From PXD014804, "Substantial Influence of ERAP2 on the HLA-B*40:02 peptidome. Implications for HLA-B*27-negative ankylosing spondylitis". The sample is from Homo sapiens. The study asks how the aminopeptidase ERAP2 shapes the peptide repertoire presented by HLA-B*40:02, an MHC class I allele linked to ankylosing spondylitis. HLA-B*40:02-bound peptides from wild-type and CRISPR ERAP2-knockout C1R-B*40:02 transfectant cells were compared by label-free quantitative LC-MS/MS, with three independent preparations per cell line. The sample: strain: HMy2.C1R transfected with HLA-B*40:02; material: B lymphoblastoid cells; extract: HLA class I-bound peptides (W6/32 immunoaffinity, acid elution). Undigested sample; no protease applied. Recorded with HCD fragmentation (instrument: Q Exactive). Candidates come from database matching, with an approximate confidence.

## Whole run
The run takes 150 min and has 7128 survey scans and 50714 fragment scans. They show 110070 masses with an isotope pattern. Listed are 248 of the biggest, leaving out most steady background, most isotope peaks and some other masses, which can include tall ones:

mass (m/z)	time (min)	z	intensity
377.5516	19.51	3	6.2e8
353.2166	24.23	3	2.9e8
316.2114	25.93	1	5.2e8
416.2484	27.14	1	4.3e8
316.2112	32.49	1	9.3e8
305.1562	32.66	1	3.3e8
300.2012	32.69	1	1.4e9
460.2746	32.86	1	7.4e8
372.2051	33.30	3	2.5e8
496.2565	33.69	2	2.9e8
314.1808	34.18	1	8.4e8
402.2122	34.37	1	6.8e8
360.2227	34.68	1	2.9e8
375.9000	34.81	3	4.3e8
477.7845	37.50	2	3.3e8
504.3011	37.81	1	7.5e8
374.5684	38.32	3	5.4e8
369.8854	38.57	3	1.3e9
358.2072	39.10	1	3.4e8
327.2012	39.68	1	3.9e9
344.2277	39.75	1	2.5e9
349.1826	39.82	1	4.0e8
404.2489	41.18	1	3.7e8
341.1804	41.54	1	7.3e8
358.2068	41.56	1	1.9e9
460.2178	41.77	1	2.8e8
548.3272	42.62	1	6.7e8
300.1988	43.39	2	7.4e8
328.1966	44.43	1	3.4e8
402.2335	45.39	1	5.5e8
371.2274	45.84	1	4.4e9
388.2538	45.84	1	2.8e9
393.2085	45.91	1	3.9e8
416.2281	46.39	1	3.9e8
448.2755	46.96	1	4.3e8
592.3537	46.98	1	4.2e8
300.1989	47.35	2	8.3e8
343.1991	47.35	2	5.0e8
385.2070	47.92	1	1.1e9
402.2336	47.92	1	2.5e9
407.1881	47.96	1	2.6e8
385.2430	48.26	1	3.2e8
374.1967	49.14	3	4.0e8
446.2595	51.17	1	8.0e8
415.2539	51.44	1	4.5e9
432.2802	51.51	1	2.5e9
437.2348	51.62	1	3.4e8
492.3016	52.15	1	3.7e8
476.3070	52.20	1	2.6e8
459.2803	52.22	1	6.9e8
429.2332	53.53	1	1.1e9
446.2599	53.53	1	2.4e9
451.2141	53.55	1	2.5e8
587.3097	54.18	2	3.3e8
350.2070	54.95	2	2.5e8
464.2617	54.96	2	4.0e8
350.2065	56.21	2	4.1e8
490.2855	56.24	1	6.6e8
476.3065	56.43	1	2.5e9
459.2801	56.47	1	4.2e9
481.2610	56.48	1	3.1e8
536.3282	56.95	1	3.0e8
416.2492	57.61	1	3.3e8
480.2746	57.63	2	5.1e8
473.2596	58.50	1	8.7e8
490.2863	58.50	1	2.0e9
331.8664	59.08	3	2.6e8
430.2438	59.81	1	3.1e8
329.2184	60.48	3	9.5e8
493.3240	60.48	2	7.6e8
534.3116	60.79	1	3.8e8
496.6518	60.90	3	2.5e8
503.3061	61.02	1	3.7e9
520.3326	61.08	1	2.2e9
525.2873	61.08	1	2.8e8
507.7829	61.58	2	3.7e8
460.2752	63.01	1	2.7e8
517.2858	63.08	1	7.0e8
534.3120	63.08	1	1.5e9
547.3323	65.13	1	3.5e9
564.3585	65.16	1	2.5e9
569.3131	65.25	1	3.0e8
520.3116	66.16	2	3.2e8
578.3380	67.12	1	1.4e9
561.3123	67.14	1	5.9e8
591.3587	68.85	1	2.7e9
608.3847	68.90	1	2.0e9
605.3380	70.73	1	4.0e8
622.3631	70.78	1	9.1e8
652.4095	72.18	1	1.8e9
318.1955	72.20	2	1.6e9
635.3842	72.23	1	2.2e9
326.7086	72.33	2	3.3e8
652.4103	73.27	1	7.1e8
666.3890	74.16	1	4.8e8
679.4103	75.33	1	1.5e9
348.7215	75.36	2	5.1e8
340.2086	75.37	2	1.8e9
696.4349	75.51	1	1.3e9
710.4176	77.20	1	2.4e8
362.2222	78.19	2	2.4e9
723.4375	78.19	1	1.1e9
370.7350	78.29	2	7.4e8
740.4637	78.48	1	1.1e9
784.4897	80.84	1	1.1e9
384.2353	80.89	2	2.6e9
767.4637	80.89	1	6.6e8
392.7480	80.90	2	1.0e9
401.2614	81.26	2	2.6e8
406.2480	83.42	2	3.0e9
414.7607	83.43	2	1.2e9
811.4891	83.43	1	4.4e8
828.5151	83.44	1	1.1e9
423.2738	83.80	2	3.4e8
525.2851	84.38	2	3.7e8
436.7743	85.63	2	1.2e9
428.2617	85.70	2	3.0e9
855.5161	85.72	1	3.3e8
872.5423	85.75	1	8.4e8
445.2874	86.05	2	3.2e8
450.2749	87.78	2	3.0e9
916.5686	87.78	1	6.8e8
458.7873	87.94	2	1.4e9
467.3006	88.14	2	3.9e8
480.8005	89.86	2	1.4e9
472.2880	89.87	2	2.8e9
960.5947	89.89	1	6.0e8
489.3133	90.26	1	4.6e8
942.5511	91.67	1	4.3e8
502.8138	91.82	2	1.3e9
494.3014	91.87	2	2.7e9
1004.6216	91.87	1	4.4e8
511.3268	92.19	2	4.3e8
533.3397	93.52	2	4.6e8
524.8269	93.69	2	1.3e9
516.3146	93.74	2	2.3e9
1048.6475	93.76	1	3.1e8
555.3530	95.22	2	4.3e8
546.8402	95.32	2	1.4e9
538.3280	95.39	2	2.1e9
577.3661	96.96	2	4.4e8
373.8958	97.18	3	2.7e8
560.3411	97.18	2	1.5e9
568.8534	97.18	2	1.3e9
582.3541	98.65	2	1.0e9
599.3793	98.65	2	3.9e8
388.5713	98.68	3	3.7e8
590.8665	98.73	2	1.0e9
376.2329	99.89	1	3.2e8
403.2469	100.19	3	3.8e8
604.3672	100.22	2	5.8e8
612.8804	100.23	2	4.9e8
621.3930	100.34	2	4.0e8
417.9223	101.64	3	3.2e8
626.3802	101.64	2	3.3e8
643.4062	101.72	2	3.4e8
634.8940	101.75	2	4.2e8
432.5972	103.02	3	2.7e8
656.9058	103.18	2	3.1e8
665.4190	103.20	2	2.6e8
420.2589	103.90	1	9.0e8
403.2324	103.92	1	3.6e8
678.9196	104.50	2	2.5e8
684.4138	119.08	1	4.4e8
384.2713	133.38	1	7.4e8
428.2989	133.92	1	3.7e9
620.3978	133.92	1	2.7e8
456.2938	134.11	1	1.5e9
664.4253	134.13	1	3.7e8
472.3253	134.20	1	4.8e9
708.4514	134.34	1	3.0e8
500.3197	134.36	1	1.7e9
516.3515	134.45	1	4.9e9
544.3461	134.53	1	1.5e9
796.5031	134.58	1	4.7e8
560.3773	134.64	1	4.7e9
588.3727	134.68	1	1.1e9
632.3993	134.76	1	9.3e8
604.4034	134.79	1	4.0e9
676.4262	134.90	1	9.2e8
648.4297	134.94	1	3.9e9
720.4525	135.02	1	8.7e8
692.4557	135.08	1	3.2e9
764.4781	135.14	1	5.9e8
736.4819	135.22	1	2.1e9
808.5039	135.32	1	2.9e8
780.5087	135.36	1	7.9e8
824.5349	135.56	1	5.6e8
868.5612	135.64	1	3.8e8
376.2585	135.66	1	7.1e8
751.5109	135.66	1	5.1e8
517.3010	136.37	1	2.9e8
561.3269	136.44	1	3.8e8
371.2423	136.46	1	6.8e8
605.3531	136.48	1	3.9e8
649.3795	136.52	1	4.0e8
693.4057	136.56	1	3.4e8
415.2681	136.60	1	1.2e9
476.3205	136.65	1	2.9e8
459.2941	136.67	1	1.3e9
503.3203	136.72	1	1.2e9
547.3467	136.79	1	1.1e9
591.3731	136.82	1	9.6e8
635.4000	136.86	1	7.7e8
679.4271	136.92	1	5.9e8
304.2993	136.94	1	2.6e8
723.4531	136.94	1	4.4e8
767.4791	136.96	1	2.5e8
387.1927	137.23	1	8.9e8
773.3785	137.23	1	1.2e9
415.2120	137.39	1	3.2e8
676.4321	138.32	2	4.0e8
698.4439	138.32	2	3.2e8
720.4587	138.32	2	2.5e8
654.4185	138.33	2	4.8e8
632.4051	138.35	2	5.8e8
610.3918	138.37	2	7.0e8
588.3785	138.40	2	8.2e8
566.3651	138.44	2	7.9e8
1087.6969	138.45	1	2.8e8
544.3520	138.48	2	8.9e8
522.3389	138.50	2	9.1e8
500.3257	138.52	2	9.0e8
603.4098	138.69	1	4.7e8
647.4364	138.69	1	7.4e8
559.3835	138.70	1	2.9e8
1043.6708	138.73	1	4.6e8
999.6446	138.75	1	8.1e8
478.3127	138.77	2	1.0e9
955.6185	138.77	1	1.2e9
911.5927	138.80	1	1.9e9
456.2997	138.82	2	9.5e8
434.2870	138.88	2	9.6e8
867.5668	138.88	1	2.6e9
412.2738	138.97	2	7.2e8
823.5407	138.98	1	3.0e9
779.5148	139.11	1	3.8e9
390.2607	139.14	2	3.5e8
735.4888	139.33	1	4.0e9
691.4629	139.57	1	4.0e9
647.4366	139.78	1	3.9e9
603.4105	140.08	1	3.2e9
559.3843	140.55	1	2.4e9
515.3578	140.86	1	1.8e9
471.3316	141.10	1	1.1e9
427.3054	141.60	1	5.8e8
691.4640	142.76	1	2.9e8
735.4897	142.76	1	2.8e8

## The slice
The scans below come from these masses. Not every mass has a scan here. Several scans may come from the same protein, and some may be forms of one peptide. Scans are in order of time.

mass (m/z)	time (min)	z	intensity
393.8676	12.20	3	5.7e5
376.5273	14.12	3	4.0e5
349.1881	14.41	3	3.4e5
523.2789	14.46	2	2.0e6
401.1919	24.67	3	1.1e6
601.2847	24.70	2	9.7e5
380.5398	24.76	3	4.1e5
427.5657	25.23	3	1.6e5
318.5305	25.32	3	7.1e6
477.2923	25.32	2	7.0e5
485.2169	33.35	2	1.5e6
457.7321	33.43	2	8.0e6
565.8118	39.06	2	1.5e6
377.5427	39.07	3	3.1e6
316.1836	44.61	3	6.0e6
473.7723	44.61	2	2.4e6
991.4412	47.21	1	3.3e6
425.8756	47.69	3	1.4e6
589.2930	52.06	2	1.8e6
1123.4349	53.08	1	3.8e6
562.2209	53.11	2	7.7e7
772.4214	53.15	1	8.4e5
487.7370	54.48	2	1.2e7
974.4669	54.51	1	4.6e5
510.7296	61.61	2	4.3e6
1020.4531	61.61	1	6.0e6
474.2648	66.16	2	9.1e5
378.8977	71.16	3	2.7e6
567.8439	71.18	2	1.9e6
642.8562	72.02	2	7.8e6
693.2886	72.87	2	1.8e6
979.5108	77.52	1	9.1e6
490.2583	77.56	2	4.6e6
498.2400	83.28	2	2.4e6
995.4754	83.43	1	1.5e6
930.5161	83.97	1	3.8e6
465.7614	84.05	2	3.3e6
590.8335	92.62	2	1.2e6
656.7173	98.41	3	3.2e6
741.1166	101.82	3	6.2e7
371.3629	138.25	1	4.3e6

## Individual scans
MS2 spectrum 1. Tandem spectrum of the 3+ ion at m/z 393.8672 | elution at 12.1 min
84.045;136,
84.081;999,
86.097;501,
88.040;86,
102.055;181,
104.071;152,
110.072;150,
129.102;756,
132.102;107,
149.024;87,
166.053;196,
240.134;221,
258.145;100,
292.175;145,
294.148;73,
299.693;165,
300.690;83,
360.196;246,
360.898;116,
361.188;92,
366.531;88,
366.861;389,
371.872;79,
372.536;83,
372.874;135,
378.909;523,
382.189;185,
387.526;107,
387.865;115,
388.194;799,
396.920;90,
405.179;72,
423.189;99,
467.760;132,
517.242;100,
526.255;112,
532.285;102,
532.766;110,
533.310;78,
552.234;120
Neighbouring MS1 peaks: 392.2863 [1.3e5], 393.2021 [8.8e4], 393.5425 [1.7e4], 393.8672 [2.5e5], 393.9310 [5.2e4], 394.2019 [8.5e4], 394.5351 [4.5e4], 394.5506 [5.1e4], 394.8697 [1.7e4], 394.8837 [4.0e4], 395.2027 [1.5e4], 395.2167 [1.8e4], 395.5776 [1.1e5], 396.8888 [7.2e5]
Assignment: KEKELEEKM[+15.9949]
Posterior probability: 99%
Identified fragments:
* 84.045 = imm. E-H2O
* 84.081 = imm. K-NH3
* 86.097 = imm. L/I
* 102.055 = imm. E
* 166.053 = y1
* 240.134 = b2-H2O
* 258.145 = b2
* 294.148 = y2
* 372.536 = parent-CH4SO^3+
* 387.865 = parent-H2O^3+
* 388.194 = parent-NH3^3+
* 405.179 = y3-H2O
* 423.189 = y3
* 517.242 = y8-H2O^2+
* 526.255 = y8^2+
* 552.234 = y4

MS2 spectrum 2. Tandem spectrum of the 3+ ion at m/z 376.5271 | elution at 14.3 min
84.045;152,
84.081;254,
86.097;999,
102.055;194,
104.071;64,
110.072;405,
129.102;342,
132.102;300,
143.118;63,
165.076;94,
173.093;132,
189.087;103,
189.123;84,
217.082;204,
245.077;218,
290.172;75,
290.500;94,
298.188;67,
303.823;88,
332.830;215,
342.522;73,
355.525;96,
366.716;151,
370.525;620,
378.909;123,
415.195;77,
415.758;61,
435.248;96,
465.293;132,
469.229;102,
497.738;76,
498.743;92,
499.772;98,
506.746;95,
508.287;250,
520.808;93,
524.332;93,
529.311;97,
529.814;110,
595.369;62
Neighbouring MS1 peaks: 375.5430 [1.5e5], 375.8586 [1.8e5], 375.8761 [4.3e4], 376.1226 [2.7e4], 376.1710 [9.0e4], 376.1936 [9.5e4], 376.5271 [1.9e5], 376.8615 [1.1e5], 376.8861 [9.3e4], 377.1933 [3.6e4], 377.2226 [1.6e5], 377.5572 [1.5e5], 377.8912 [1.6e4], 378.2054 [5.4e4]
Assignment: EEHHAHRVL
Posterior probability: 99%
Identified fragments:
* 84.045 = imm. E-H2O
* 86.097 = imm. L/I
* 102.055 = a1
* 110.072 = imm. H
* 132.102 = y1
* 290.500 = y7^3+
* 298.188 = y5^2+
* 366.716 = y6^2+
* 370.525 = parent-H2O^3+
* 435.248 = y7^2+
* 498.743 = b8^2+
* 499.772 = y8^2+
* 524.332 = y4
* 595.369 = y5

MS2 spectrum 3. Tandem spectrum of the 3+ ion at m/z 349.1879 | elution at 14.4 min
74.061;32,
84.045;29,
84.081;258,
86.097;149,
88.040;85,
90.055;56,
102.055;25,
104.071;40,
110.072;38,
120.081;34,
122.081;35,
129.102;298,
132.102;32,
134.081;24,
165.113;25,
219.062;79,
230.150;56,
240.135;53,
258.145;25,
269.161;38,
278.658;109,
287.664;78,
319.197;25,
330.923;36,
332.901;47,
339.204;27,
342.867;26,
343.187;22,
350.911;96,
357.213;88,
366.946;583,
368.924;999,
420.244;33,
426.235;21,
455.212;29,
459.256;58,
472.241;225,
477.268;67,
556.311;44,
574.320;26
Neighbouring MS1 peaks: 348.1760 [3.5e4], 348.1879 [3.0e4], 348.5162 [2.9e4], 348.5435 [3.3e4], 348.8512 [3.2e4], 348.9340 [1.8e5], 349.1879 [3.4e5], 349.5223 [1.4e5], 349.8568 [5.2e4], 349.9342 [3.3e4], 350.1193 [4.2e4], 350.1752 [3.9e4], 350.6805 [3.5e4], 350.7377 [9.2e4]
Assignment: KEVDPGTKTA
Posterior probability: 99%
Identified fragments:
* 74.061 = imm. T
* 84.045 = imm. E-H2O
* 84.081 = imm. K-NH3
* 88.040 = imm. D
* 90.055 = y1
* 102.055 = imm. E
* 230.150 = a2
* 240.135 = b2-H2O
* 258.145 = b2
* 278.658 = y6-H2O^2+
* 287.664 = y6^2+
* 319.197 = y3
* 339.204 = b3-H2O
* 343.187 = parent-H2O^3+
* 357.213 = b3
* 420.244 = y4
* 455.212 = b4-NH3
* 459.256 = y5-H2O
* 472.241 = b4
* 477.268 = y5
* 556.311 = y6-H2O
* 574.320 = y6

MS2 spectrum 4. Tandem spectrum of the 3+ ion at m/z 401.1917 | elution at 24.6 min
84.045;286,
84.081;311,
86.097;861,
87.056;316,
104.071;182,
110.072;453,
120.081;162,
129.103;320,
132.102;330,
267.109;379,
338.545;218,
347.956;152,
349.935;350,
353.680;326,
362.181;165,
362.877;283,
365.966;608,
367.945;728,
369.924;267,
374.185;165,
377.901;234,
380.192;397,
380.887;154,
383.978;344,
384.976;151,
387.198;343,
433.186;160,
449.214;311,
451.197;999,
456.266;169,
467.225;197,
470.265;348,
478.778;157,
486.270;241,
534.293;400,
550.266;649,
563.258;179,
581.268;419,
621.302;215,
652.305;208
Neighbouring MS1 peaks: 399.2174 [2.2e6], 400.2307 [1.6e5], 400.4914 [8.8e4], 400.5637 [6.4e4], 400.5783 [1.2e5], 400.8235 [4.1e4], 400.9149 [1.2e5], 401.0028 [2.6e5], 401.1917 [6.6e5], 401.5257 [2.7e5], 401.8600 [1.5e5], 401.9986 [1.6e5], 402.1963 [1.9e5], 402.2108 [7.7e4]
Assignment: HEISNAVREM[+15.9949]
Posterior probability: 99%
Identified fragments:
* 84.045 = imm. E-H2O
* 86.097 = imm. L/I
* 87.056 = imm. N
* 110.072 = imm. H
* 267.109 = b2
* 362.181 = b3-H2O
* 380.192 = b3
* 387.198 = y3-CH4SO
* 433.186 = y3-H2O
* 449.214 = b4-H2O
* 451.197 = y3
* 467.225 = b4
* 486.270 = y4-CH4SO
* 550.266 = y4
* 563.258 = b5-H2O
* 581.268 = b5
* 621.302 = y5
* 652.305 = b6

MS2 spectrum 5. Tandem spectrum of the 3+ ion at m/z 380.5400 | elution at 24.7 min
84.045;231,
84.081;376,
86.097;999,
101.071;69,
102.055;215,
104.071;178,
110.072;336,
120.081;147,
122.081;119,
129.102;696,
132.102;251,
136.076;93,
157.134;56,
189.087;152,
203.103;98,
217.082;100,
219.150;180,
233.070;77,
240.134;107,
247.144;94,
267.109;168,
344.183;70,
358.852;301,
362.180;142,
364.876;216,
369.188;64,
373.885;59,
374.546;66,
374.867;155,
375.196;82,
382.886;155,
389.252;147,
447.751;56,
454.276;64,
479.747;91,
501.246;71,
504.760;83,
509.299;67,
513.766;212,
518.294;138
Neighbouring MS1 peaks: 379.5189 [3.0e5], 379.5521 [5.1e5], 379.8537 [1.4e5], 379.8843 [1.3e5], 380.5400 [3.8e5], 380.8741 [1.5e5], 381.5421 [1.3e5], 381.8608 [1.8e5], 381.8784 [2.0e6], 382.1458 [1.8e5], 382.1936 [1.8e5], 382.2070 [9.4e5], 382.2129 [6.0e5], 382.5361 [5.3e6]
Assignment: HELKEENKL
Posterior probability: 75%
Identified fragments:
* 84.045 = imm. E-H2O
* 84.081 = imm. K-NH3
* 86.097 = imm. L/I
* 102.055 = imm. E
* 110.072 = imm. H
* 132.102 = y1
* 267.109 = b2
* 362.180 = b3-H2O
* 374.867 = parent-NH3^3+
* 504.760 = b8^2+

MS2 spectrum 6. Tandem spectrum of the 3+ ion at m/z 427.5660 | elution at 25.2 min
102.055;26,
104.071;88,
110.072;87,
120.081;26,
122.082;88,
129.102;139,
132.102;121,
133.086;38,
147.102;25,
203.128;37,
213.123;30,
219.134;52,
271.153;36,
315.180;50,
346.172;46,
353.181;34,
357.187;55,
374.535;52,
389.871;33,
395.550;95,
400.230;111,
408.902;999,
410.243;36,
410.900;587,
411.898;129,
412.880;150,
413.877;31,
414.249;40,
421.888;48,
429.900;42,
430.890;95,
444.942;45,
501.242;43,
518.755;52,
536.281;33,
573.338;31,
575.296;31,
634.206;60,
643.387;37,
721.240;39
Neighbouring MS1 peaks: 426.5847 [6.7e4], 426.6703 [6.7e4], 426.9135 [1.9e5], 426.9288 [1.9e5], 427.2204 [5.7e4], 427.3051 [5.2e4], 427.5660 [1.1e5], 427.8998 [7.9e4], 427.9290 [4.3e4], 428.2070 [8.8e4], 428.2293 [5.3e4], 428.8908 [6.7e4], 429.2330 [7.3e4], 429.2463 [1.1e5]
Assignment: RESQHNRQLL
Posterior probability: 90%
Identified fragments:
* 102.055 = imm. E
* 110.072 = imm. H
* 132.102 = y1
* 421.888 = parent-NH3^3+
* 501.242 = b4
* 518.755 = b8^2+
* 575.296 = b9^2+
* 643.387 = y5

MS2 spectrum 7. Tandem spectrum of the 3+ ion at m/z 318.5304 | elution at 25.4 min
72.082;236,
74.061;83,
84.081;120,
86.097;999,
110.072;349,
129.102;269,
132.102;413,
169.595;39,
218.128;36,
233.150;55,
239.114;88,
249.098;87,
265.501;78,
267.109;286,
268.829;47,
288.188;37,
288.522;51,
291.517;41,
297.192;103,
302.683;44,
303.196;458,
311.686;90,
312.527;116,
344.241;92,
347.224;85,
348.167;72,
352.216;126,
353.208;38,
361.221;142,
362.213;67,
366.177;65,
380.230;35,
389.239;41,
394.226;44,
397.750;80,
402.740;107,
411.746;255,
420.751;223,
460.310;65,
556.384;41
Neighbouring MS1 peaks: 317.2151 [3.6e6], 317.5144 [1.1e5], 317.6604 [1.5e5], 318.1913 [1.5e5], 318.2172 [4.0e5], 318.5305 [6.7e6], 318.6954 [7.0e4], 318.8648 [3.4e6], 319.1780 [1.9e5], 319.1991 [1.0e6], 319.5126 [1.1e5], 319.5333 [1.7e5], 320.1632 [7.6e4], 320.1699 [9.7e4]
Assignment: HEVKKVTL
Posterior probability: 99%
Identified fragments:
* 72.082 = imm. V
* 74.061 = imm. T
* 84.081 = imm. K-NH3
* 86.097 = imm. L/I
* 110.072 = imm. H
* 132.102 = y1
* 233.150 = y2
* 239.114 = a2
* 249.098 = b2-H2O
* 267.109 = b2
* 302.683 = b5-H2O^2+
* 311.686 = b5^2+
* 312.527 = parent-H2O^3+
* 344.241 = y6^2+
* 348.167 = b3-H2O
* 352.216 = b6-H2O^2+
* 361.221 = b6^2+
* 366.177 = b3
* 402.740 = b7-H2O^2+
* 411.746 = b7^2+
* 460.310 = y4

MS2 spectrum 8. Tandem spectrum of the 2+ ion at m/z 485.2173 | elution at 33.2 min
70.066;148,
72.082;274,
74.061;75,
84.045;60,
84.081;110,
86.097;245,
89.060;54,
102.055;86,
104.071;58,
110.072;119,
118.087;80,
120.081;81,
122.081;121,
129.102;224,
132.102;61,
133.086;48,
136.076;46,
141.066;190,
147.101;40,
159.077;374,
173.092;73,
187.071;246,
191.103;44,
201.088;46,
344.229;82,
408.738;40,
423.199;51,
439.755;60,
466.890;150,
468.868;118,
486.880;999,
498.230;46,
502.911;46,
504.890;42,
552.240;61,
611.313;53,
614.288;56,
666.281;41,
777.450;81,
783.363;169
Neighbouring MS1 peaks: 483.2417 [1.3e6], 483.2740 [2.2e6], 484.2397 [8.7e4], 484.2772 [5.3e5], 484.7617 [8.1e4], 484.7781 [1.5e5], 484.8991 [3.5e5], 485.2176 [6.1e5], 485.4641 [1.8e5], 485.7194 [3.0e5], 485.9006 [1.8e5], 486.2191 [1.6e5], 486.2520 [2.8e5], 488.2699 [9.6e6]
Assignment: GEGDIHENV
Posterior probability: 85%
Identified fragments:
* 72.082 = imm. V
* 84.045 = imm. E-H2O
* 86.097 = imm. L/I
* 102.055 = imm. E
* 110.072 = imm. H
* 118.087 = y1
* 159.077 = a2
* 187.071 = b2
* 423.199 = internal GDIH
* 498.230 = y4
* 611.313 = y5
* 783.363 = y7

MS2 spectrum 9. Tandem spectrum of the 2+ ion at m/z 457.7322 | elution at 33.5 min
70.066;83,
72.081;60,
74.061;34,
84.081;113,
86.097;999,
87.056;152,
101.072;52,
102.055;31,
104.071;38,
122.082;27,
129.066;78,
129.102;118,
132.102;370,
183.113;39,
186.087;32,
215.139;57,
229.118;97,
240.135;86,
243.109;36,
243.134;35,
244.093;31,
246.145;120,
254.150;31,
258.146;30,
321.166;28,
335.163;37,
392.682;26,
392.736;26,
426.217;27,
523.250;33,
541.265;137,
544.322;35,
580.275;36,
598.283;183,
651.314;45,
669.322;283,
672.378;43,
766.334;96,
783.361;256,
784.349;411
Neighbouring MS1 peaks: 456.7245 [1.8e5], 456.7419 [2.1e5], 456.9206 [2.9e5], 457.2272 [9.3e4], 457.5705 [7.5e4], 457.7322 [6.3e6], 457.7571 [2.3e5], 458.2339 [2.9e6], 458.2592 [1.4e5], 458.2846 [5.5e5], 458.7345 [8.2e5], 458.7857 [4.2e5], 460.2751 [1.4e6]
Assignment: KEGPEGANL
Posterior probability: 99%
Identified fragments:
* 70.066 = imm. P
* 84.081 = imm. K-NH3
* 86.097 = imm. L/I
* 87.056 = imm. N
* 101.072 = internal GA-CO
* 102.055 = imm. E
* 129.066 = internal GA
* 132.102 = y1
* 186.087 = internal AN
* 229.118 = y2-NH3
* 240.135 = b2-H2O
* 243.109 = internal GAN
* 246.145 = y2
* 258.146 = b2
* 335.163 = b7^2+
* 523.250 = b5-H2O
* 541.265 = b5
* 580.275 = b6-H2O
* 598.283 = b6
* 651.314 = b7-H2O
* 669.322 = b7
* 766.334 = b8-NH3
* 783.361 = b8

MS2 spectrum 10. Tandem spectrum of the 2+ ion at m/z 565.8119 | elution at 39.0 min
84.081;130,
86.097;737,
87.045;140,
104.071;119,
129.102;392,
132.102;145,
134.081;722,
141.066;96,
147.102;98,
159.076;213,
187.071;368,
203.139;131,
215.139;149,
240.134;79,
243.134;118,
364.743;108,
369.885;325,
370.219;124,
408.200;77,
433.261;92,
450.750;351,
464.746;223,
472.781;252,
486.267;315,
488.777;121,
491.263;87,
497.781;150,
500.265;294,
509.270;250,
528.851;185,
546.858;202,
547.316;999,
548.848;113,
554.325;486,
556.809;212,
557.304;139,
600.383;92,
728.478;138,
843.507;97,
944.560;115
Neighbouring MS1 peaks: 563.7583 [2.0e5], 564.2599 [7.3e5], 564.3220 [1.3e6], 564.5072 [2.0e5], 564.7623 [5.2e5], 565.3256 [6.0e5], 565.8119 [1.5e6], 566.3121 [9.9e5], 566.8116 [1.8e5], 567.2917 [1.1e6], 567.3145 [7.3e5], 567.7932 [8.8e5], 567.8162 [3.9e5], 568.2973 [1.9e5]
Assignment: GETDKRQIAI
Posterior probability: 99%
Identified fragments:
* 84.081 = imm. K-NH3
* 86.097 = imm. L/I
* 132.102 = y1
* 159.076 = a2
* 187.071 = b2
* 203.139 = y2
* 364.743 = y6^2+
* 408.200 = b7^2+
* 464.746 = b8^2+
* 472.781 = y8^2+
* 491.263 = b9-H2O^2+
* 500.265 = b9^2+
* 556.809 = parent-H2O^2+
* 557.304 = parent-NH3^2+
* 600.383 = y5
* 728.478 = y6
* 843.507 = y7
* 944.560 = y8

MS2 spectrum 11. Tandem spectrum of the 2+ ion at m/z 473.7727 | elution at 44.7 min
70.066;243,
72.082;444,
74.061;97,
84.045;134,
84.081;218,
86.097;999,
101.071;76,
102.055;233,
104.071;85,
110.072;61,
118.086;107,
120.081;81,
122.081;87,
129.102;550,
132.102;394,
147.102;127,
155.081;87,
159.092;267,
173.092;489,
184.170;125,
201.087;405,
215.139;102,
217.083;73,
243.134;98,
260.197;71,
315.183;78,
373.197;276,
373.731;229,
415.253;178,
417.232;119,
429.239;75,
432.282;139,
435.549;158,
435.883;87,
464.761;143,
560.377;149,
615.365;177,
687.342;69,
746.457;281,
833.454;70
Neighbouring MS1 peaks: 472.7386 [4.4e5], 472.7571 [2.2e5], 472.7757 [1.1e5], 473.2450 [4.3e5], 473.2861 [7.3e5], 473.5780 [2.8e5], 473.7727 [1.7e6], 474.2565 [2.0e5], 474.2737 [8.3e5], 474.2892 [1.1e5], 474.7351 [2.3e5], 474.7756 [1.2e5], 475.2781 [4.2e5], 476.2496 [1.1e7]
Assignment: AEWKATKL
Posterior probability: 99%
Identified fragments:
* 74.061 = imm. T
* 84.045 = imm. E-H2O
* 84.081 = imm. K-NH3
* 86.097 = imm. L/I
* 102.055 = imm. E
* 132.102 = y1
* 159.092 = imm. W
* 173.092 = a2
* 201.087 = b2
* 260.197 = y2
* 315.183 = internal WK
* 373.731 = y6^2+
* 415.253 = y4-NH3
* 432.282 = y4
* 560.377 = y5
* 687.342 = b6
* 746.457 = y6

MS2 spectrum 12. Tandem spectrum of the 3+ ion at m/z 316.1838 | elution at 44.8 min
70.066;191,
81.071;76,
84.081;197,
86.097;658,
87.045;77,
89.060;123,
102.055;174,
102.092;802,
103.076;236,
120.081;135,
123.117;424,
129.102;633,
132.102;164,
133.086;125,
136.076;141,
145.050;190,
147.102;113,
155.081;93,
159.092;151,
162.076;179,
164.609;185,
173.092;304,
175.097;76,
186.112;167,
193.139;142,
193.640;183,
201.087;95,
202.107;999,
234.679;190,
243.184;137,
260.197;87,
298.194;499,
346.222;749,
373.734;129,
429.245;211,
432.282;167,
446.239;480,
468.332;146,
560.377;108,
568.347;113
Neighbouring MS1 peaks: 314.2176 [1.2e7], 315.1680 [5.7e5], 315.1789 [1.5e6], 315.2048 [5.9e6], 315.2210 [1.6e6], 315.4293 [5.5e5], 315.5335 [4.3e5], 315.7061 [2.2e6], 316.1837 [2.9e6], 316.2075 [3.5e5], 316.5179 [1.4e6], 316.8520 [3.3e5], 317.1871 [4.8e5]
The same neutral mass as scan 11, in a different charge state and at about the same time. The peaks in common include scan 11's b2, y1, y2, y4, y5 and y6^2+.
Assignment: AEWKATKL
Posterior probability: 99%
Identified fragments:
* 84.081 = imm. K-NH3
* 86.097 = imm. L/I
* 102.055 = imm. E
* 132.102 = y1
* 159.092 = imm. W
* 173.092 = a2
* 201.087 = b2
* 260.197 = y2
* 373.734 = y6^2+
* 429.245 = y7-H2O^2+
* 432.282 = y4
* 560.377 = y5

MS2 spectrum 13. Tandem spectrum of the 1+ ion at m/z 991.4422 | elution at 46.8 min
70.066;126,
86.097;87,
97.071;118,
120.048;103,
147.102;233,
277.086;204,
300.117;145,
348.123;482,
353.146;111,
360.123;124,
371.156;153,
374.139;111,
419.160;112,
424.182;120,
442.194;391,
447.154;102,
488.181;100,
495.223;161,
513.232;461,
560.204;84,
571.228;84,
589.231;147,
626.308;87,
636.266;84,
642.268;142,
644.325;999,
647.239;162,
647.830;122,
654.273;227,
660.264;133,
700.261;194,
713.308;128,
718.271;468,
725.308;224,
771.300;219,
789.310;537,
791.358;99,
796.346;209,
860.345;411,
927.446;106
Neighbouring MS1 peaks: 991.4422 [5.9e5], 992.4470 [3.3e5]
Assignment: AEM[+15.9949]PDSAAAL
Posterior probability: 99%
Identified fragments:
* 70.066 = imm. P
* 86.097 = imm. L/I
* 277.086 = internal EM[+15.9949]
* 300.117 = internal PDS
* 348.123 = b3
* 360.123 = internal M[+15.9949]PD
* 371.156 = internal PDSA
* 374.139 = internal EM[+15.9949]P
* 442.194 = internal PDSAA
* 447.154 = internal M[+15.9949]PDS
* 513.232 = internal PDSAAA
* 560.204 = b5
* 626.308 = y7-H2O
* 644.325 = y7
* 647.239 = b6
* 654.273 = b7-CH4SO
* 700.261 = b7-H2O
* 718.271 = b7
* 725.308 = b8-CH4SO
* 771.300 = b8-H2O
* 789.310 = b8
* 791.358 = y8
* 796.346 = b9-CH4SO
* 860.345 = b9
* 927.446 = parent-CH4SO

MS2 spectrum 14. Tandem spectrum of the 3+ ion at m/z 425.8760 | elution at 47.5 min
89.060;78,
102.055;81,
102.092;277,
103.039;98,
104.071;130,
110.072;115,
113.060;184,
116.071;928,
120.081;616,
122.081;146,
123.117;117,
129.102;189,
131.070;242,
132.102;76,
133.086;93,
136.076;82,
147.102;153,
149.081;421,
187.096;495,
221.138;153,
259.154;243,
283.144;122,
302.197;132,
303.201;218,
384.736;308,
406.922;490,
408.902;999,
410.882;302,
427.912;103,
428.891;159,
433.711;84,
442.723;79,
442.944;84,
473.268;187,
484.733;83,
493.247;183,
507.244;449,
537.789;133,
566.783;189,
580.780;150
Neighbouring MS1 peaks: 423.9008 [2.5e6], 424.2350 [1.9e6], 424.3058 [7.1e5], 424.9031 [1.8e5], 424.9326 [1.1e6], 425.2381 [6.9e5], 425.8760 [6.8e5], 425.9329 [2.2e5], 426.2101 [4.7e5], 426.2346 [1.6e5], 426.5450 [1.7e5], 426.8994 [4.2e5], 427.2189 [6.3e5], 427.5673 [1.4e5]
Assignment: REKHGEEFFP
Posterior probability: 90%
Identified fragments:
* 102.055 = imm. E
* 110.072 = imm. H
* 116.071 = y1
* 120.081 = imm. F
* 433.711 = b7^2+
* 507.244 = b8^2+
* 580.780 = b9^2+

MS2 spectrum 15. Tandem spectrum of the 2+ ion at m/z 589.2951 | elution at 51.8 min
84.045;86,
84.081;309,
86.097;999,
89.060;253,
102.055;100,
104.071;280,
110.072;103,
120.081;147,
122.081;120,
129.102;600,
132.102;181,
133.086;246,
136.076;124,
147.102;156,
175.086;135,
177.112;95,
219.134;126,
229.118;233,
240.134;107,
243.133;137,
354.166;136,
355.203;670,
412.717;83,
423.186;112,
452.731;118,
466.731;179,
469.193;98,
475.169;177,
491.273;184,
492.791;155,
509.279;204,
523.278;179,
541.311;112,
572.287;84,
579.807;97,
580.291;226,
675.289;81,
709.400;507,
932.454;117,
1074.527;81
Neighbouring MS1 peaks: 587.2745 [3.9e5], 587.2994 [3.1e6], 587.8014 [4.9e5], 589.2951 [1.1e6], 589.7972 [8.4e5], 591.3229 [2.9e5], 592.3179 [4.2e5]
Assignment: [-17.0265]-QELDPAGHKSL
Posterior probability: 99%
Identified fragments:
* 84.045 = a1
* 84.081 = imm. K-NH3
* 86.097 = imm. L/I
* 102.055 = imm. E
* 110.072 = imm. H
* 132.102 = y1
* 219.134 = y2
* 229.118 = internal LD
* 243.133 = internal EL
* 354.166 = b3
* 355.203 = y7^2+
* 412.717 = y8^2+
* 469.193 = b4
* 491.273 = internal PAGHK
* 541.311 = y5
* 580.291 = parent-H2O^2+
* 709.400 = y7

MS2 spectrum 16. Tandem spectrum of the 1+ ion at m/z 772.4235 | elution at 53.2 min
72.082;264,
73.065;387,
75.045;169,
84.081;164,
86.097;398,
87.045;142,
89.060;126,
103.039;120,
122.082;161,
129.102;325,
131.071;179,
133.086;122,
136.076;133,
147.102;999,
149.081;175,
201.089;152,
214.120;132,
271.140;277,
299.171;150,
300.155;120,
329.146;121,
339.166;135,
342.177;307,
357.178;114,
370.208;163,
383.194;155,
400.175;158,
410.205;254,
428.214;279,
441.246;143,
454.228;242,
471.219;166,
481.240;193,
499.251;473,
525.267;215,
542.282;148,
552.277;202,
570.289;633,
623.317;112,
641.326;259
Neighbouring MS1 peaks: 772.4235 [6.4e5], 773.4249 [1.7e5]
Assignment: AEVGAAAAL
Posterior probability: 99%
Identified fragments:
* 72.082 = imm. V
* 86.097 = imm. L/I
* 201.089 = b2
* 214.120 = internal AAA
* 271.140 = internal GAAA
* 299.171 = internal VGAA
* 300.155 = b3
* 339.166 = b4-H2O
* 357.178 = b4
* 410.205 = b5-H2O
* 428.214 = b5
* 481.240 = b6-H2O
* 499.251 = b6
* 552.277 = b7-H2O
* 570.289 = b7
* 623.317 = b8-H2O
* 641.326 = b8

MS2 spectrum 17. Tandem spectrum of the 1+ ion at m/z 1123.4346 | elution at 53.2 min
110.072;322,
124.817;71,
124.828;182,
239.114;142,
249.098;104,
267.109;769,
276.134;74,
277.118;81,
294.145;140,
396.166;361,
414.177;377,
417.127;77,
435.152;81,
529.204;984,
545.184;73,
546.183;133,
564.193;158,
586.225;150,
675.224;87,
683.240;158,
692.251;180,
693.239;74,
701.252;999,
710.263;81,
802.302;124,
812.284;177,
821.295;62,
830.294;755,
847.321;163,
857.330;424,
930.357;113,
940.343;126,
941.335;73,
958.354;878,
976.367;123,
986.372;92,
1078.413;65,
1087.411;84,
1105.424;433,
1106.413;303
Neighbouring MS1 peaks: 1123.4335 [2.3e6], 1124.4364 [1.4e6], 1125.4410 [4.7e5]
Assignment: HEFDGDEQF
Posterior probability: 99%
Identified fragments:
* 110.072 = imm. H
* 239.114 = a2
* 267.109 = b2
* 276.134 = y2-H2O
* 277.118 = internal EF
* 294.145 = y2
* 414.177 = b3
* 417.127 = internal DGDE
* 435.152 = internal FDGD
* 529.204 = b4
* 586.225 = b5
* 683.240 = b6-H2O
* 692.251 = y6-H2O
* 693.239 = y6-NH3
* 701.252 = b6
* 710.263 = y6
* 802.302 = a7
* 812.284 = b7-H2O
* 830.294 = b7
* 857.330 = y7
* 930.357 = a8
* 940.343 = b8-H2O
* 941.335 = b8-NH3
* 958.354 = b8
* 986.372 = y8
* 1105.424 = parent-H2O
* 1106.413 = parent-NH3

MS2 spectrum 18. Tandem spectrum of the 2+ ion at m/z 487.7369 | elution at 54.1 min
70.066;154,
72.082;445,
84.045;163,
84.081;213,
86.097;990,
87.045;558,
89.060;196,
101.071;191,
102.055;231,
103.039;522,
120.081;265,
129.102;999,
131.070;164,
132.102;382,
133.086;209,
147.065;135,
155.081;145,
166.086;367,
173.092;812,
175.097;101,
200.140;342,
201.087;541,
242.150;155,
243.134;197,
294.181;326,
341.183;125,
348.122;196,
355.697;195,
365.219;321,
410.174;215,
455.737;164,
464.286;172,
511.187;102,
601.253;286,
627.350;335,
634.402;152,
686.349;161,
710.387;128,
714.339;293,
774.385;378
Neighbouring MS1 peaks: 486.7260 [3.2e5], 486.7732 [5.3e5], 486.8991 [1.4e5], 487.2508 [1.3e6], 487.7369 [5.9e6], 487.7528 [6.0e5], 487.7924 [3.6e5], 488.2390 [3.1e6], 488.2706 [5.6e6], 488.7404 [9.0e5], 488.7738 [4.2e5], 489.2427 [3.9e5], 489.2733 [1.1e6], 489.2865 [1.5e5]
Assignment: AEM[+15.9949]YVAKF
Posterior probability: 99%
Identified fragments:
* 72.082 = imm. V
* 84.045 = imm. E-H2O
* 84.081 = imm. K-NH3
* 102.055 = imm. E
* 120.081 = imm. F
* 166.086 = y1
* 173.092 = a2
* 201.087 = b2
* 294.181 = y2
* 348.122 = b3
* 365.219 = y3
* 410.174 = internal M[+15.9949]YV
* 455.737 = parent-CH4SO^2+
* 464.286 = y4
* 511.187 = b4
* 627.350 = y5
* 710.387 = y6-CH4SO
* 774.385 = y6

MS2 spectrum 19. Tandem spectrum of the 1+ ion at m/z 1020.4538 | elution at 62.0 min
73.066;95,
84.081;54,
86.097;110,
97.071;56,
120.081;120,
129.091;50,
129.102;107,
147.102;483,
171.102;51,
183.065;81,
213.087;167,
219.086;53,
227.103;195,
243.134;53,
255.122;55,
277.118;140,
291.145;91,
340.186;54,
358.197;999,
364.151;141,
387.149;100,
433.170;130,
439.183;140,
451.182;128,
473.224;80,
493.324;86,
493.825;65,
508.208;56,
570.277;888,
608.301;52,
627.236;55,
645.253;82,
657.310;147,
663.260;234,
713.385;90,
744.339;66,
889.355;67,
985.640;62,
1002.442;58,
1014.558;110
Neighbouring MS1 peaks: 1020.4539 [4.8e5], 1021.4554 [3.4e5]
Assignment: FESSPDPEL
Posterior probability: 99%
Identified fragments:
* 86.097 = imm. L/I
* 120.081 = imm. F
* 213.087 = internal PD
* 227.103 = internal PE
* 243.134 = y2-H2O
* 277.118 = b2
* 340.186 = y3-H2O
* 358.197 = y3
* 364.151 = b3
* 387.149 = internal SSPD
* 433.170 = b4-H2O
* 439.183 = internal PDPE
* 451.182 = b4
* 473.224 = y4
* 570.277 = y5
* 645.253 = b6-H2O
* 657.310 = y6
* 663.260 = b6
* 744.339 = y7
* 889.355 = b8
* 1002.442 = parent-H2O

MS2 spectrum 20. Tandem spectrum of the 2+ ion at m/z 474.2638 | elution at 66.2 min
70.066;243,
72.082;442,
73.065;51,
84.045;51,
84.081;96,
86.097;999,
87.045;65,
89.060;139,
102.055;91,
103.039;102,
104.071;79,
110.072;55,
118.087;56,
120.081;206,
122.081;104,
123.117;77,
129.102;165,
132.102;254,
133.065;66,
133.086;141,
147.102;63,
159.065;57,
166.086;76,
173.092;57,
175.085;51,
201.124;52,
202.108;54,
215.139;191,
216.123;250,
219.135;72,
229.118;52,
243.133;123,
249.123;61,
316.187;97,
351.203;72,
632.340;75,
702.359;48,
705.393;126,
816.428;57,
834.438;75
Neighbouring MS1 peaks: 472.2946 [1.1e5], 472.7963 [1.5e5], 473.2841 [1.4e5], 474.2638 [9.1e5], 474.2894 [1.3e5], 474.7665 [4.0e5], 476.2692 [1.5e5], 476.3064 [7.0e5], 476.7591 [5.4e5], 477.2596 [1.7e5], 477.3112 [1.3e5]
Assignment: LEKNFPSL
Posterior probability: 99%
Identified fragments:
* 70.066 = imm. P
* 84.045 = imm. E-H2O
* 84.081 = imm. K-NH3
* 86.097 = imm. L/I
* 102.055 = imm. E
* 120.081 = imm. F
* 132.102 = y1
* 201.124 = y2-H2O
* 215.139 = a2
* 219.135 = y2
* 243.133 = b2
* 316.187 = y3
* 632.340 = b5
* 705.393 = y6
* 816.428 = b7
* 834.438 = y7

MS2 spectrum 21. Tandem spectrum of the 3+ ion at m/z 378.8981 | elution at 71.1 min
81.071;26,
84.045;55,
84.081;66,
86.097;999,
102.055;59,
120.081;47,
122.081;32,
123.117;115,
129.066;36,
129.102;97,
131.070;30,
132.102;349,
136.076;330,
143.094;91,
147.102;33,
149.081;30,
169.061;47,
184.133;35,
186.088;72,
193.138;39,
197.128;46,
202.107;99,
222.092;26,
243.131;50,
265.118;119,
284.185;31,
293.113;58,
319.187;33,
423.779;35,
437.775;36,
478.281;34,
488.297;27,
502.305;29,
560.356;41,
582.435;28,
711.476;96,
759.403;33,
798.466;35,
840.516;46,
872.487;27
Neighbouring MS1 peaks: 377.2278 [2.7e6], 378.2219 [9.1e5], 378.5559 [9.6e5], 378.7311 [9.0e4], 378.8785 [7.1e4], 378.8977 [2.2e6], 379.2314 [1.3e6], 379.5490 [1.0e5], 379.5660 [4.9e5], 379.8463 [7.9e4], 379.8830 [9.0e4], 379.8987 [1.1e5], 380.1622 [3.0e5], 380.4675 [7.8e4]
Assignment: YEKVKLLEI
Posterior probability: 85%
Identified fragments:
* 84.045 = imm. E-H2O
* 84.081 = imm. K-NH3
* 86.097 = imm. L/I
* 102.055 = imm. E
* 132.102 = y1
* 136.076 = imm. Y
* 243.131 = y2-H2O
* 265.118 = a2
* 293.113 = b2
* 437.775 = b7^2+
* 502.305 = b8^2+

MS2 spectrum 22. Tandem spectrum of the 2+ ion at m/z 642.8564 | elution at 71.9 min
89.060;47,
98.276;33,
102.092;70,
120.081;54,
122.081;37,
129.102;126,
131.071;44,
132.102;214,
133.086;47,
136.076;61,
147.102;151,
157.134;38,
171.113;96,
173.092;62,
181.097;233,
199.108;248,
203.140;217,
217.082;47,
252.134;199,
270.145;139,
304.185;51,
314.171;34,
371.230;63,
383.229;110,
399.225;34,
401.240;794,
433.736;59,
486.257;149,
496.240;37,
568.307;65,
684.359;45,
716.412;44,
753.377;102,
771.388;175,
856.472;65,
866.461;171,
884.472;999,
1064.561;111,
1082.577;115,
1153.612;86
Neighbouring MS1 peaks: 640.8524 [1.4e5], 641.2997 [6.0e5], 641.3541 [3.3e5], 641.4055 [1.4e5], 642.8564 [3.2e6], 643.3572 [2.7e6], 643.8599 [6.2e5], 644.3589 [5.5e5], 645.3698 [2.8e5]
Assignment: KEIDPTSIPTAI
Posterior probability: 99%
Identified fragments:
* 132.102 = y1
* 171.113 = internal PT-CO
* 173.092 = internal TA
* 181.097 = internal PT-H2O
* 199.108 = internal PT
* 203.140 = y2
* 252.134 = internal PTA-H2O
* 270.145 = internal PTA
* 304.185 = y3
* 371.230 = b3
* 383.229 = y4-H2O
* 399.225 = internal PTSI
* 401.240 = y4
* 433.736 = b8-H2O^2+
* 486.257 = b4
* 568.307 = b11-H2O^2+
* 684.359 = b6
* 753.377 = b7-H2O
* 771.388 = b7
* 866.461 = b8-H2O
* 884.472 = b8
* 1064.561 = b10-H2O
* 1082.577 = b10
* 1153.612 = b11

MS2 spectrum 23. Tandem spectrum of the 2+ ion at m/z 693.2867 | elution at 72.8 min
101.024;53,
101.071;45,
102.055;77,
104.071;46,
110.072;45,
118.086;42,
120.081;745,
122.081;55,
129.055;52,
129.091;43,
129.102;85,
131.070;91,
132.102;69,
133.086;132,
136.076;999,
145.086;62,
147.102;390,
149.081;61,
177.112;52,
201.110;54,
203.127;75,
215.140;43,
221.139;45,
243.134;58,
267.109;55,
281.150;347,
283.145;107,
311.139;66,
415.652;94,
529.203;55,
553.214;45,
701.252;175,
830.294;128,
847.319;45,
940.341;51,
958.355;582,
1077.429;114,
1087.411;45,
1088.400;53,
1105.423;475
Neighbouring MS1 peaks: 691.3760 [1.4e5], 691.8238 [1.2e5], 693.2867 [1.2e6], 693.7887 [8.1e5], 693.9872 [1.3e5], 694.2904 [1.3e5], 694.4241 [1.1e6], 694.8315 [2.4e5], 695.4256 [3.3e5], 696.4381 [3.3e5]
Compared with scan 17, the neutral mass is about 262.13 Da heavier. Shared peaks include that scan's b2, b4, b6, b7 and b8.
Assignment: HEFDGDEQFYV
Posterior probability: 99%
Identified fragments:
* 101.071 = imm. Q
* 102.055 = imm. E
* 110.072 = imm. H
* 118.086 = y1
* 120.081 = imm. F
* 136.076 = imm. Y
* 267.109 = b2
* 281.150 = y2
* 283.145 = internal FY-CO
* 311.139 = internal FY
* 415.652 = b7^2+
* 529.203 = b4
* 553.214 = b9^2+
* 701.252 = b6
* 830.294 = b7
* 940.341 = b8-H2O
* 958.355 = b8
* 1077.429 = a9
* 1087.411 = b9-H2O
* 1088.400 = b9-NH3
* 1105.423 = b9

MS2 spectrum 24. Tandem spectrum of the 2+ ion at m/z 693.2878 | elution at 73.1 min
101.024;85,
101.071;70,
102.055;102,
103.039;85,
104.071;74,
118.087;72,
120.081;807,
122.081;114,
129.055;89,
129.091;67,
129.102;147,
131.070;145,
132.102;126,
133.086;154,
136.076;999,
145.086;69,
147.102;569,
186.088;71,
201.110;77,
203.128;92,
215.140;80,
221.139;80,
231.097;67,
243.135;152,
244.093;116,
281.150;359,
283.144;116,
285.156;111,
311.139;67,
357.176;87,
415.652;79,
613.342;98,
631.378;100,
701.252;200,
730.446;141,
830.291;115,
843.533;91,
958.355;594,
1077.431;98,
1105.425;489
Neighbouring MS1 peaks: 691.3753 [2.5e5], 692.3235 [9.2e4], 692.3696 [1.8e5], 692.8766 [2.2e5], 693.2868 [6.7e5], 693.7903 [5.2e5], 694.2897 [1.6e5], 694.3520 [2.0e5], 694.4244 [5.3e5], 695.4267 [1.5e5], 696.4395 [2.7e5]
Same precursor as scan 23 and at about the same time. The peaks in common include that scan's b6, b7, b7^2+, b8, b9, y1 and y2.
Assignment: HEFDGDEQFYV
Posterior probability: 99%
Identified fragments:
* 101.071 = imm. Q
* 102.055 = imm. E
* 118.087 = y1
* 120.081 = imm. F
* 136.076 = imm. Y
* 281.150 = y2
* 283.144 = internal FY-CO
* 311.139 = internal FY
* 415.652 = b7^2+
* 701.252 = b6
* 830.291 = b7
* 958.355 = b8
* 1077.431 = a9
* 1105.425 = b9

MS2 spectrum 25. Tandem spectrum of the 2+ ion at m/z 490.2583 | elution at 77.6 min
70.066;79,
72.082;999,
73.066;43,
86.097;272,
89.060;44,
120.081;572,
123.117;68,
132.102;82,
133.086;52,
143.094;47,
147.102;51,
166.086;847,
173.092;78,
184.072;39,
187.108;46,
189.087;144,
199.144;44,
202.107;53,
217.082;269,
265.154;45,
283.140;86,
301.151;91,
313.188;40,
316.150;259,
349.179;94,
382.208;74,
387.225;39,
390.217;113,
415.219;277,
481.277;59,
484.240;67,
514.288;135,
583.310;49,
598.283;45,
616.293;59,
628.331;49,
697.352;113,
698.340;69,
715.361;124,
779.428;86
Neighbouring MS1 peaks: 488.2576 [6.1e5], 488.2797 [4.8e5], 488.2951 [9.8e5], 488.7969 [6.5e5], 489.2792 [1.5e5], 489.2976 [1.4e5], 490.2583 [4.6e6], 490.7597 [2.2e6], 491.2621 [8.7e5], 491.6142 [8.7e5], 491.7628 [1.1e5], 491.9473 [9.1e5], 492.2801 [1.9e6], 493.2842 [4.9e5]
Assignment: SEVVVNSVF
Posterior probability: 99%
Identified fragments:
* 72.082 = imm. V
* 120.081 = imm. F
* 166.086 = y1
* 187.108 = internal SV
* 189.087 = a2
* 199.144 = internal VV
* 217.082 = b2
* 265.154 = y2
* 283.140 = internal VNS-H2O
* 301.151 = internal VNS
* 313.188 = internal VVN
* 316.150 = b3
* 387.225 = a4
* 415.219 = b4
* 514.288 = b5
* 628.331 = b6
* 697.352 = b7-H2O
* 698.340 = b7-NH3
* 715.361 = b7

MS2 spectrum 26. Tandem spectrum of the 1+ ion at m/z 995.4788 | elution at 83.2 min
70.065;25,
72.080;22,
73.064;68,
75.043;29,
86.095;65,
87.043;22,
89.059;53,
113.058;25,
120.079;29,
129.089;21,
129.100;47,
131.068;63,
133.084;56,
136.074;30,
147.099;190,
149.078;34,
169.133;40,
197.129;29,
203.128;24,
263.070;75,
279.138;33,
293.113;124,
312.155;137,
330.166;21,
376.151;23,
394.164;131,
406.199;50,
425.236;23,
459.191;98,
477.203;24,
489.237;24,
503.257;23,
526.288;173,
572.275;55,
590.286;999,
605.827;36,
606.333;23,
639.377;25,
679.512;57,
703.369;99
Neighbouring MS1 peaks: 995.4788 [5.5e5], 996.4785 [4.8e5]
Assignment: YEIPVDM[+15.9949]L
Posterior probability: 99%
Identified fragments:
* 70.065 = imm. P
* 72.080 = imm. V
* 86.095 = imm. L/I
* 136.074 = imm. Y
* 169.133 = internal PV-CO
* 197.129 = internal PV
* 263.070 = internal DM[+15.9949]
* 279.138 = y2
* 293.113 = b2
* 312.155 = internal PVD
* 330.166 = y3-CH4SO
* 376.151 = y3-H2O
* 394.164 = y3
* 406.199 = b3
* 459.191 = internal PVDM[+15.9949]
* 503.257 = b4
* 526.288 = y5-CH4SO
* 572.275 = y5-H2O
* 590.286 = y5
* 703.369 = y6

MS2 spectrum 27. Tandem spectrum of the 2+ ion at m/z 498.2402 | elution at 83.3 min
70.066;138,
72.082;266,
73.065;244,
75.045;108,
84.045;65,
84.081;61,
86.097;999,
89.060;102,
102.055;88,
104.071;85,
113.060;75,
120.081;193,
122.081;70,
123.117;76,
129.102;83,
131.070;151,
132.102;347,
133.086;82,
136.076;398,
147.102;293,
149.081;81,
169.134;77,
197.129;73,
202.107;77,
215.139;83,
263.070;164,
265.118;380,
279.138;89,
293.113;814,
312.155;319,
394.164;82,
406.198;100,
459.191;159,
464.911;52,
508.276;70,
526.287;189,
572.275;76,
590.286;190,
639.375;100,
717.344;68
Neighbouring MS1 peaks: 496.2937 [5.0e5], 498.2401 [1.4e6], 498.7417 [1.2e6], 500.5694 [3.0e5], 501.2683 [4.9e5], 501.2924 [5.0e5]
The same neutral mass as scan 26, in a different charge state and at about the same time. The peaks in common include that scan's b2, b3, y2, y3 and y5.
Assignment: YEIPVDM[+15.9949]L
Posterior probability: 99%
Identified fragments:
* 70.066 = imm. P
* 72.082 = imm. V
* 84.045 = imm. E-H2O
* 86.097 = imm. L/I
* 102.055 = imm. E
* 132.102 = y1
* 136.076 = imm. Y
* 169.134 = internal PV-CO
* 197.129 = internal PV
* 215.139 = y2-CH4SO
* 263.070 = internal DM[+15.9949]
* 265.118 = a2
* 279.138 = y2
* 293.113 = b2
* 312.155 = internal PVD
* 394.164 = y3
* 406.198 = b3
* 459.191 = internal PVDM[+15.9949]
* 526.287 = y5-CH4SO
* 572.275 = y5-H2O
* 590.286 = y5
* 639.375 = y6-CH4SO
* 717.344 = b6

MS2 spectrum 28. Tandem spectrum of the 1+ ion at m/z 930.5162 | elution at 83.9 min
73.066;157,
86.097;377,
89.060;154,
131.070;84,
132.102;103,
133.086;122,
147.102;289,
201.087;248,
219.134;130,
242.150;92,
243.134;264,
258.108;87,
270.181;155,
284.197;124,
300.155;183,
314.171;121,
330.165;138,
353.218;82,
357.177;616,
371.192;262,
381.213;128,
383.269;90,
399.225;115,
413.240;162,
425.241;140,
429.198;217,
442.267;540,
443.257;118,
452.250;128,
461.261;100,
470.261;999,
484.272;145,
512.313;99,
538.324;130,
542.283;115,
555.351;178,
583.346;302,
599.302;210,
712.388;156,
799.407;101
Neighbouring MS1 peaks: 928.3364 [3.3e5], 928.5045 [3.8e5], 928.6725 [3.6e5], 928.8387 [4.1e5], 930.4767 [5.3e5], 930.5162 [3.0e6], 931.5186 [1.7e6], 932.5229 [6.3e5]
Assignment: AEVGIIESI
Posterior probability: 98%
Identified fragments:
* 86.097 = imm. L/I
* 132.102 = y1
* 201.087 = b2
* 219.134 = y2
* 243.134 = internal IE
* 270.181 = internal VGI
* 284.197 = internal GII
* 300.155 = b3
* 330.165 = y3-H2O
* 357.177 = b4
* 399.225 = internal EVGI
* 413.240 = internal GIIE
* 442.267 = a5
* 452.250 = b5-H2O
* 461.261 = y4
* 470.261 = b5
* 555.351 = a6
* 583.346 = b6
* 712.388 = b7

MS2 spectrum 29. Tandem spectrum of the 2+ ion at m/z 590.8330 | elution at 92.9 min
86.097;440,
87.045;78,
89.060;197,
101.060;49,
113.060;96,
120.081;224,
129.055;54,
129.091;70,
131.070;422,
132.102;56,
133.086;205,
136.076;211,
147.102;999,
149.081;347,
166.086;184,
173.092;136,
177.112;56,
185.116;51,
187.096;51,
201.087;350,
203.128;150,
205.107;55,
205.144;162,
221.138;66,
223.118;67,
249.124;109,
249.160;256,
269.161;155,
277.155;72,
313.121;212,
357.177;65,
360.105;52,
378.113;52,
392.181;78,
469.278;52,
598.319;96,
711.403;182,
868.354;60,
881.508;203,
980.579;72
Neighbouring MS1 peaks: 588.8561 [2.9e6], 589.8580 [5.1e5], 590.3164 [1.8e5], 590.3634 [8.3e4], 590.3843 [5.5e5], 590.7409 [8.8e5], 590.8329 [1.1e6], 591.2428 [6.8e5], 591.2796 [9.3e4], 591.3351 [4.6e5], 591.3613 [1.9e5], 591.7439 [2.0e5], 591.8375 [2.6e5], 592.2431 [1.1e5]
Relative to scan 28, this peptide measures about 250.14 Da heavier. The peaks in common include scan 28's b2, b4 and y1. Moved by the same mass: that scan's y2 to 469.278 (y4 here), y4 to 711.403 (y6 here).
Assignment: AEVGIIESIHL
Posterior probability: 99%
Identified fragments:
* 86.097 = imm. L/I
* 132.102 = y1
* 173.092 = a2
* 201.087 = b2
* 269.161 = y2
* 357.177 = b4
* 469.278 = y4
* 598.319 = y5
* 711.403 = y6
* 881.508 = y8
* 980.579 = y9

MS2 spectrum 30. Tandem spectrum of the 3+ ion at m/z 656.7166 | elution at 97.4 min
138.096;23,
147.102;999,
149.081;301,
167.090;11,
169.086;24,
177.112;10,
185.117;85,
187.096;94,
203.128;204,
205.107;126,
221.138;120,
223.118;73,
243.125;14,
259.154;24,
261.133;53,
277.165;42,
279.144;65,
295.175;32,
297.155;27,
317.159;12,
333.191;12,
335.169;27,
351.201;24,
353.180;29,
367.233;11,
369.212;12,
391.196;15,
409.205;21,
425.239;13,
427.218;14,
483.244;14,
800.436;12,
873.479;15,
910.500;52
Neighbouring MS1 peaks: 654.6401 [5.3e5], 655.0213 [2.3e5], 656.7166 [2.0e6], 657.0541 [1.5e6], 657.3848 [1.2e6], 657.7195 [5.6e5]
Assignment: none found

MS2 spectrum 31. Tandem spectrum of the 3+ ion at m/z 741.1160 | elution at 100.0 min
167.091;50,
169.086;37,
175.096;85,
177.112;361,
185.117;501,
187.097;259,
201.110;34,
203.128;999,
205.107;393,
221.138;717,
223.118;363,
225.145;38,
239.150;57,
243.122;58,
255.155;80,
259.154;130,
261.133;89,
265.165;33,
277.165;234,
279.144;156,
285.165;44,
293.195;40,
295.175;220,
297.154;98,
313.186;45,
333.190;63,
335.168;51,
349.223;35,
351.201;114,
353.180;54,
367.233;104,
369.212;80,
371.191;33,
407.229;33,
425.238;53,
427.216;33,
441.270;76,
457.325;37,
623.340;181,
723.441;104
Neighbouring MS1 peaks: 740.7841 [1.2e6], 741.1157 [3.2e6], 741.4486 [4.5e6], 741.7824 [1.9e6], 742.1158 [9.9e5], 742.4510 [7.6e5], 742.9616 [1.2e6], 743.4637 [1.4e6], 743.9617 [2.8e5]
Assignment: none found

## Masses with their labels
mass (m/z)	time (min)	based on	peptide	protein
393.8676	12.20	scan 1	KEKELEEKM[+15.9949]	SMC6
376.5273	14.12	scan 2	EEHHAHRVL	PM20D2
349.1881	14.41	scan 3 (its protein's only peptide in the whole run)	KEVDPGTKTA	LIMD2 (rests on one peptide)
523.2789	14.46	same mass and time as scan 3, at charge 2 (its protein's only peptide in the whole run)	KEVDPGTKTA	LIMD2 (rests on one peptide)
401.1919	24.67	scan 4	HEISNAVREM[+15.9949]	DHDDS
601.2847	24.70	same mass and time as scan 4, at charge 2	HEISNAVREM[+15.9949]	DHDDS
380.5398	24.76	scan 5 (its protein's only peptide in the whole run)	HELKEENKL (uncertain)	TNIP3, if the peptide is right (rests on one peptide)
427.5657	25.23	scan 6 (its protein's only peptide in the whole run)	RESQHNRQLL	SFI1 (rests on one peptide)
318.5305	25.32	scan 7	HEVKKVTL	ACIN1
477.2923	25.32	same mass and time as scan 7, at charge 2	HEVKKVTL	ACIN1
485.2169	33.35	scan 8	GEGDIHENV	JPT1
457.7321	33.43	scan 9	KEGPEGANL	CELF1 (or a close relative)
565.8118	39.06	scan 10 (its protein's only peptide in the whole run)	GETDKRQIAI	INTS8 (rests on one peptide)
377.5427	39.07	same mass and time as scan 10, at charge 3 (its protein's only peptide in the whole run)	GETDKRQIAI	INTS8 (rests on one peptide)
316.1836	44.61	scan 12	AEWKATKL	PDCL3
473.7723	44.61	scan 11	AEWKATKL	PDCL3
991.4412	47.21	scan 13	AEM[+15.9949]PDSAAAL	GSDME
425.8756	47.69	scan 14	REKHGEEFFP	SYF2
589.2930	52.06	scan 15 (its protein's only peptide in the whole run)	[-17.0265]-QELDPAGHKSL	ANKRD11 (rests on one peptide)
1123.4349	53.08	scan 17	HEFDGDEQF	HLA-DQA1
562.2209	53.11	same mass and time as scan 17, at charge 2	HEFDGDEQF	HLA-DQA1
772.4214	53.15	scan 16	AEVGAAAAL	PM20D2
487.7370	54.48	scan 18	AEM[+15.9949]YVAKF	EEF2
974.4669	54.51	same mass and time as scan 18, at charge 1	AEM[+15.9949]YVAKF	EEF2
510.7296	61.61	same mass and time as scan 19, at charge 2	FESSPDPEL	SRRM2
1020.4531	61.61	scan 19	FESSPDPEL	SRRM2
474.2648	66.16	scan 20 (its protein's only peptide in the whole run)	LEKNFPSL	SAAL1 (rests on one peptide)
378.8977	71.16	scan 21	YEKVKLLEI	SYF2
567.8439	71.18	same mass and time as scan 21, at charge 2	YEKVKLLEI	SYF2
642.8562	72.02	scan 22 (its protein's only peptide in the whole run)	KEIDPTSIPTAI	RSRC1 (rests on one peptide)
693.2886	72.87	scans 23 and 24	HEFDGDEQFYV	HLA-DQA1
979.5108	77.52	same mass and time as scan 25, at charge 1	SEVVVNSVF	TMEM131L
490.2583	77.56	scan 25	SEVVVNSVF	TMEM131L
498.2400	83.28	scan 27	YEIPVDM[+15.9949]L	PSMA6
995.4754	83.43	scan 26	YEIPVDM[+15.9949]L	PSMA6
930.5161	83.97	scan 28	AEVGIIESI	SMC6
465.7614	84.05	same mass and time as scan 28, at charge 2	AEVGIIESI	SMC6
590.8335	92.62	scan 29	AEVGIIESIHL	SMC6
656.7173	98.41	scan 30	unknown	-
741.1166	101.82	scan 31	unknown	-
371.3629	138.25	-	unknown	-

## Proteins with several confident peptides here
- Scans 1, 28 and 29: 3 peptides of Structural maintenance of chromosomes protein 6 (SMC6, Q96SB8). These scans cover residues 43-53 and 839-847 of its 1091 residues.
- Scans 2 and 16: 2 peptides of Xaa-Arg dipeptidase (PM20D2, Q8IYS1). These scans cover residues 54-62 and 130-138 of its 436 residues.
- Scans 14 and 21: 2 peptides of Pre-mRNA-splicing factor SYF2 (SYF2, O95926). These scans cover residues 95-103 and 153-162 of its 243 residues.
- Scans 17, 23 and 24: 2 peptides of HLA class II histocompatibility antigen, DQ alpha 1 chain (HLA-DQA1, P01909). These scans cover residues 50-60 of its 254 residues.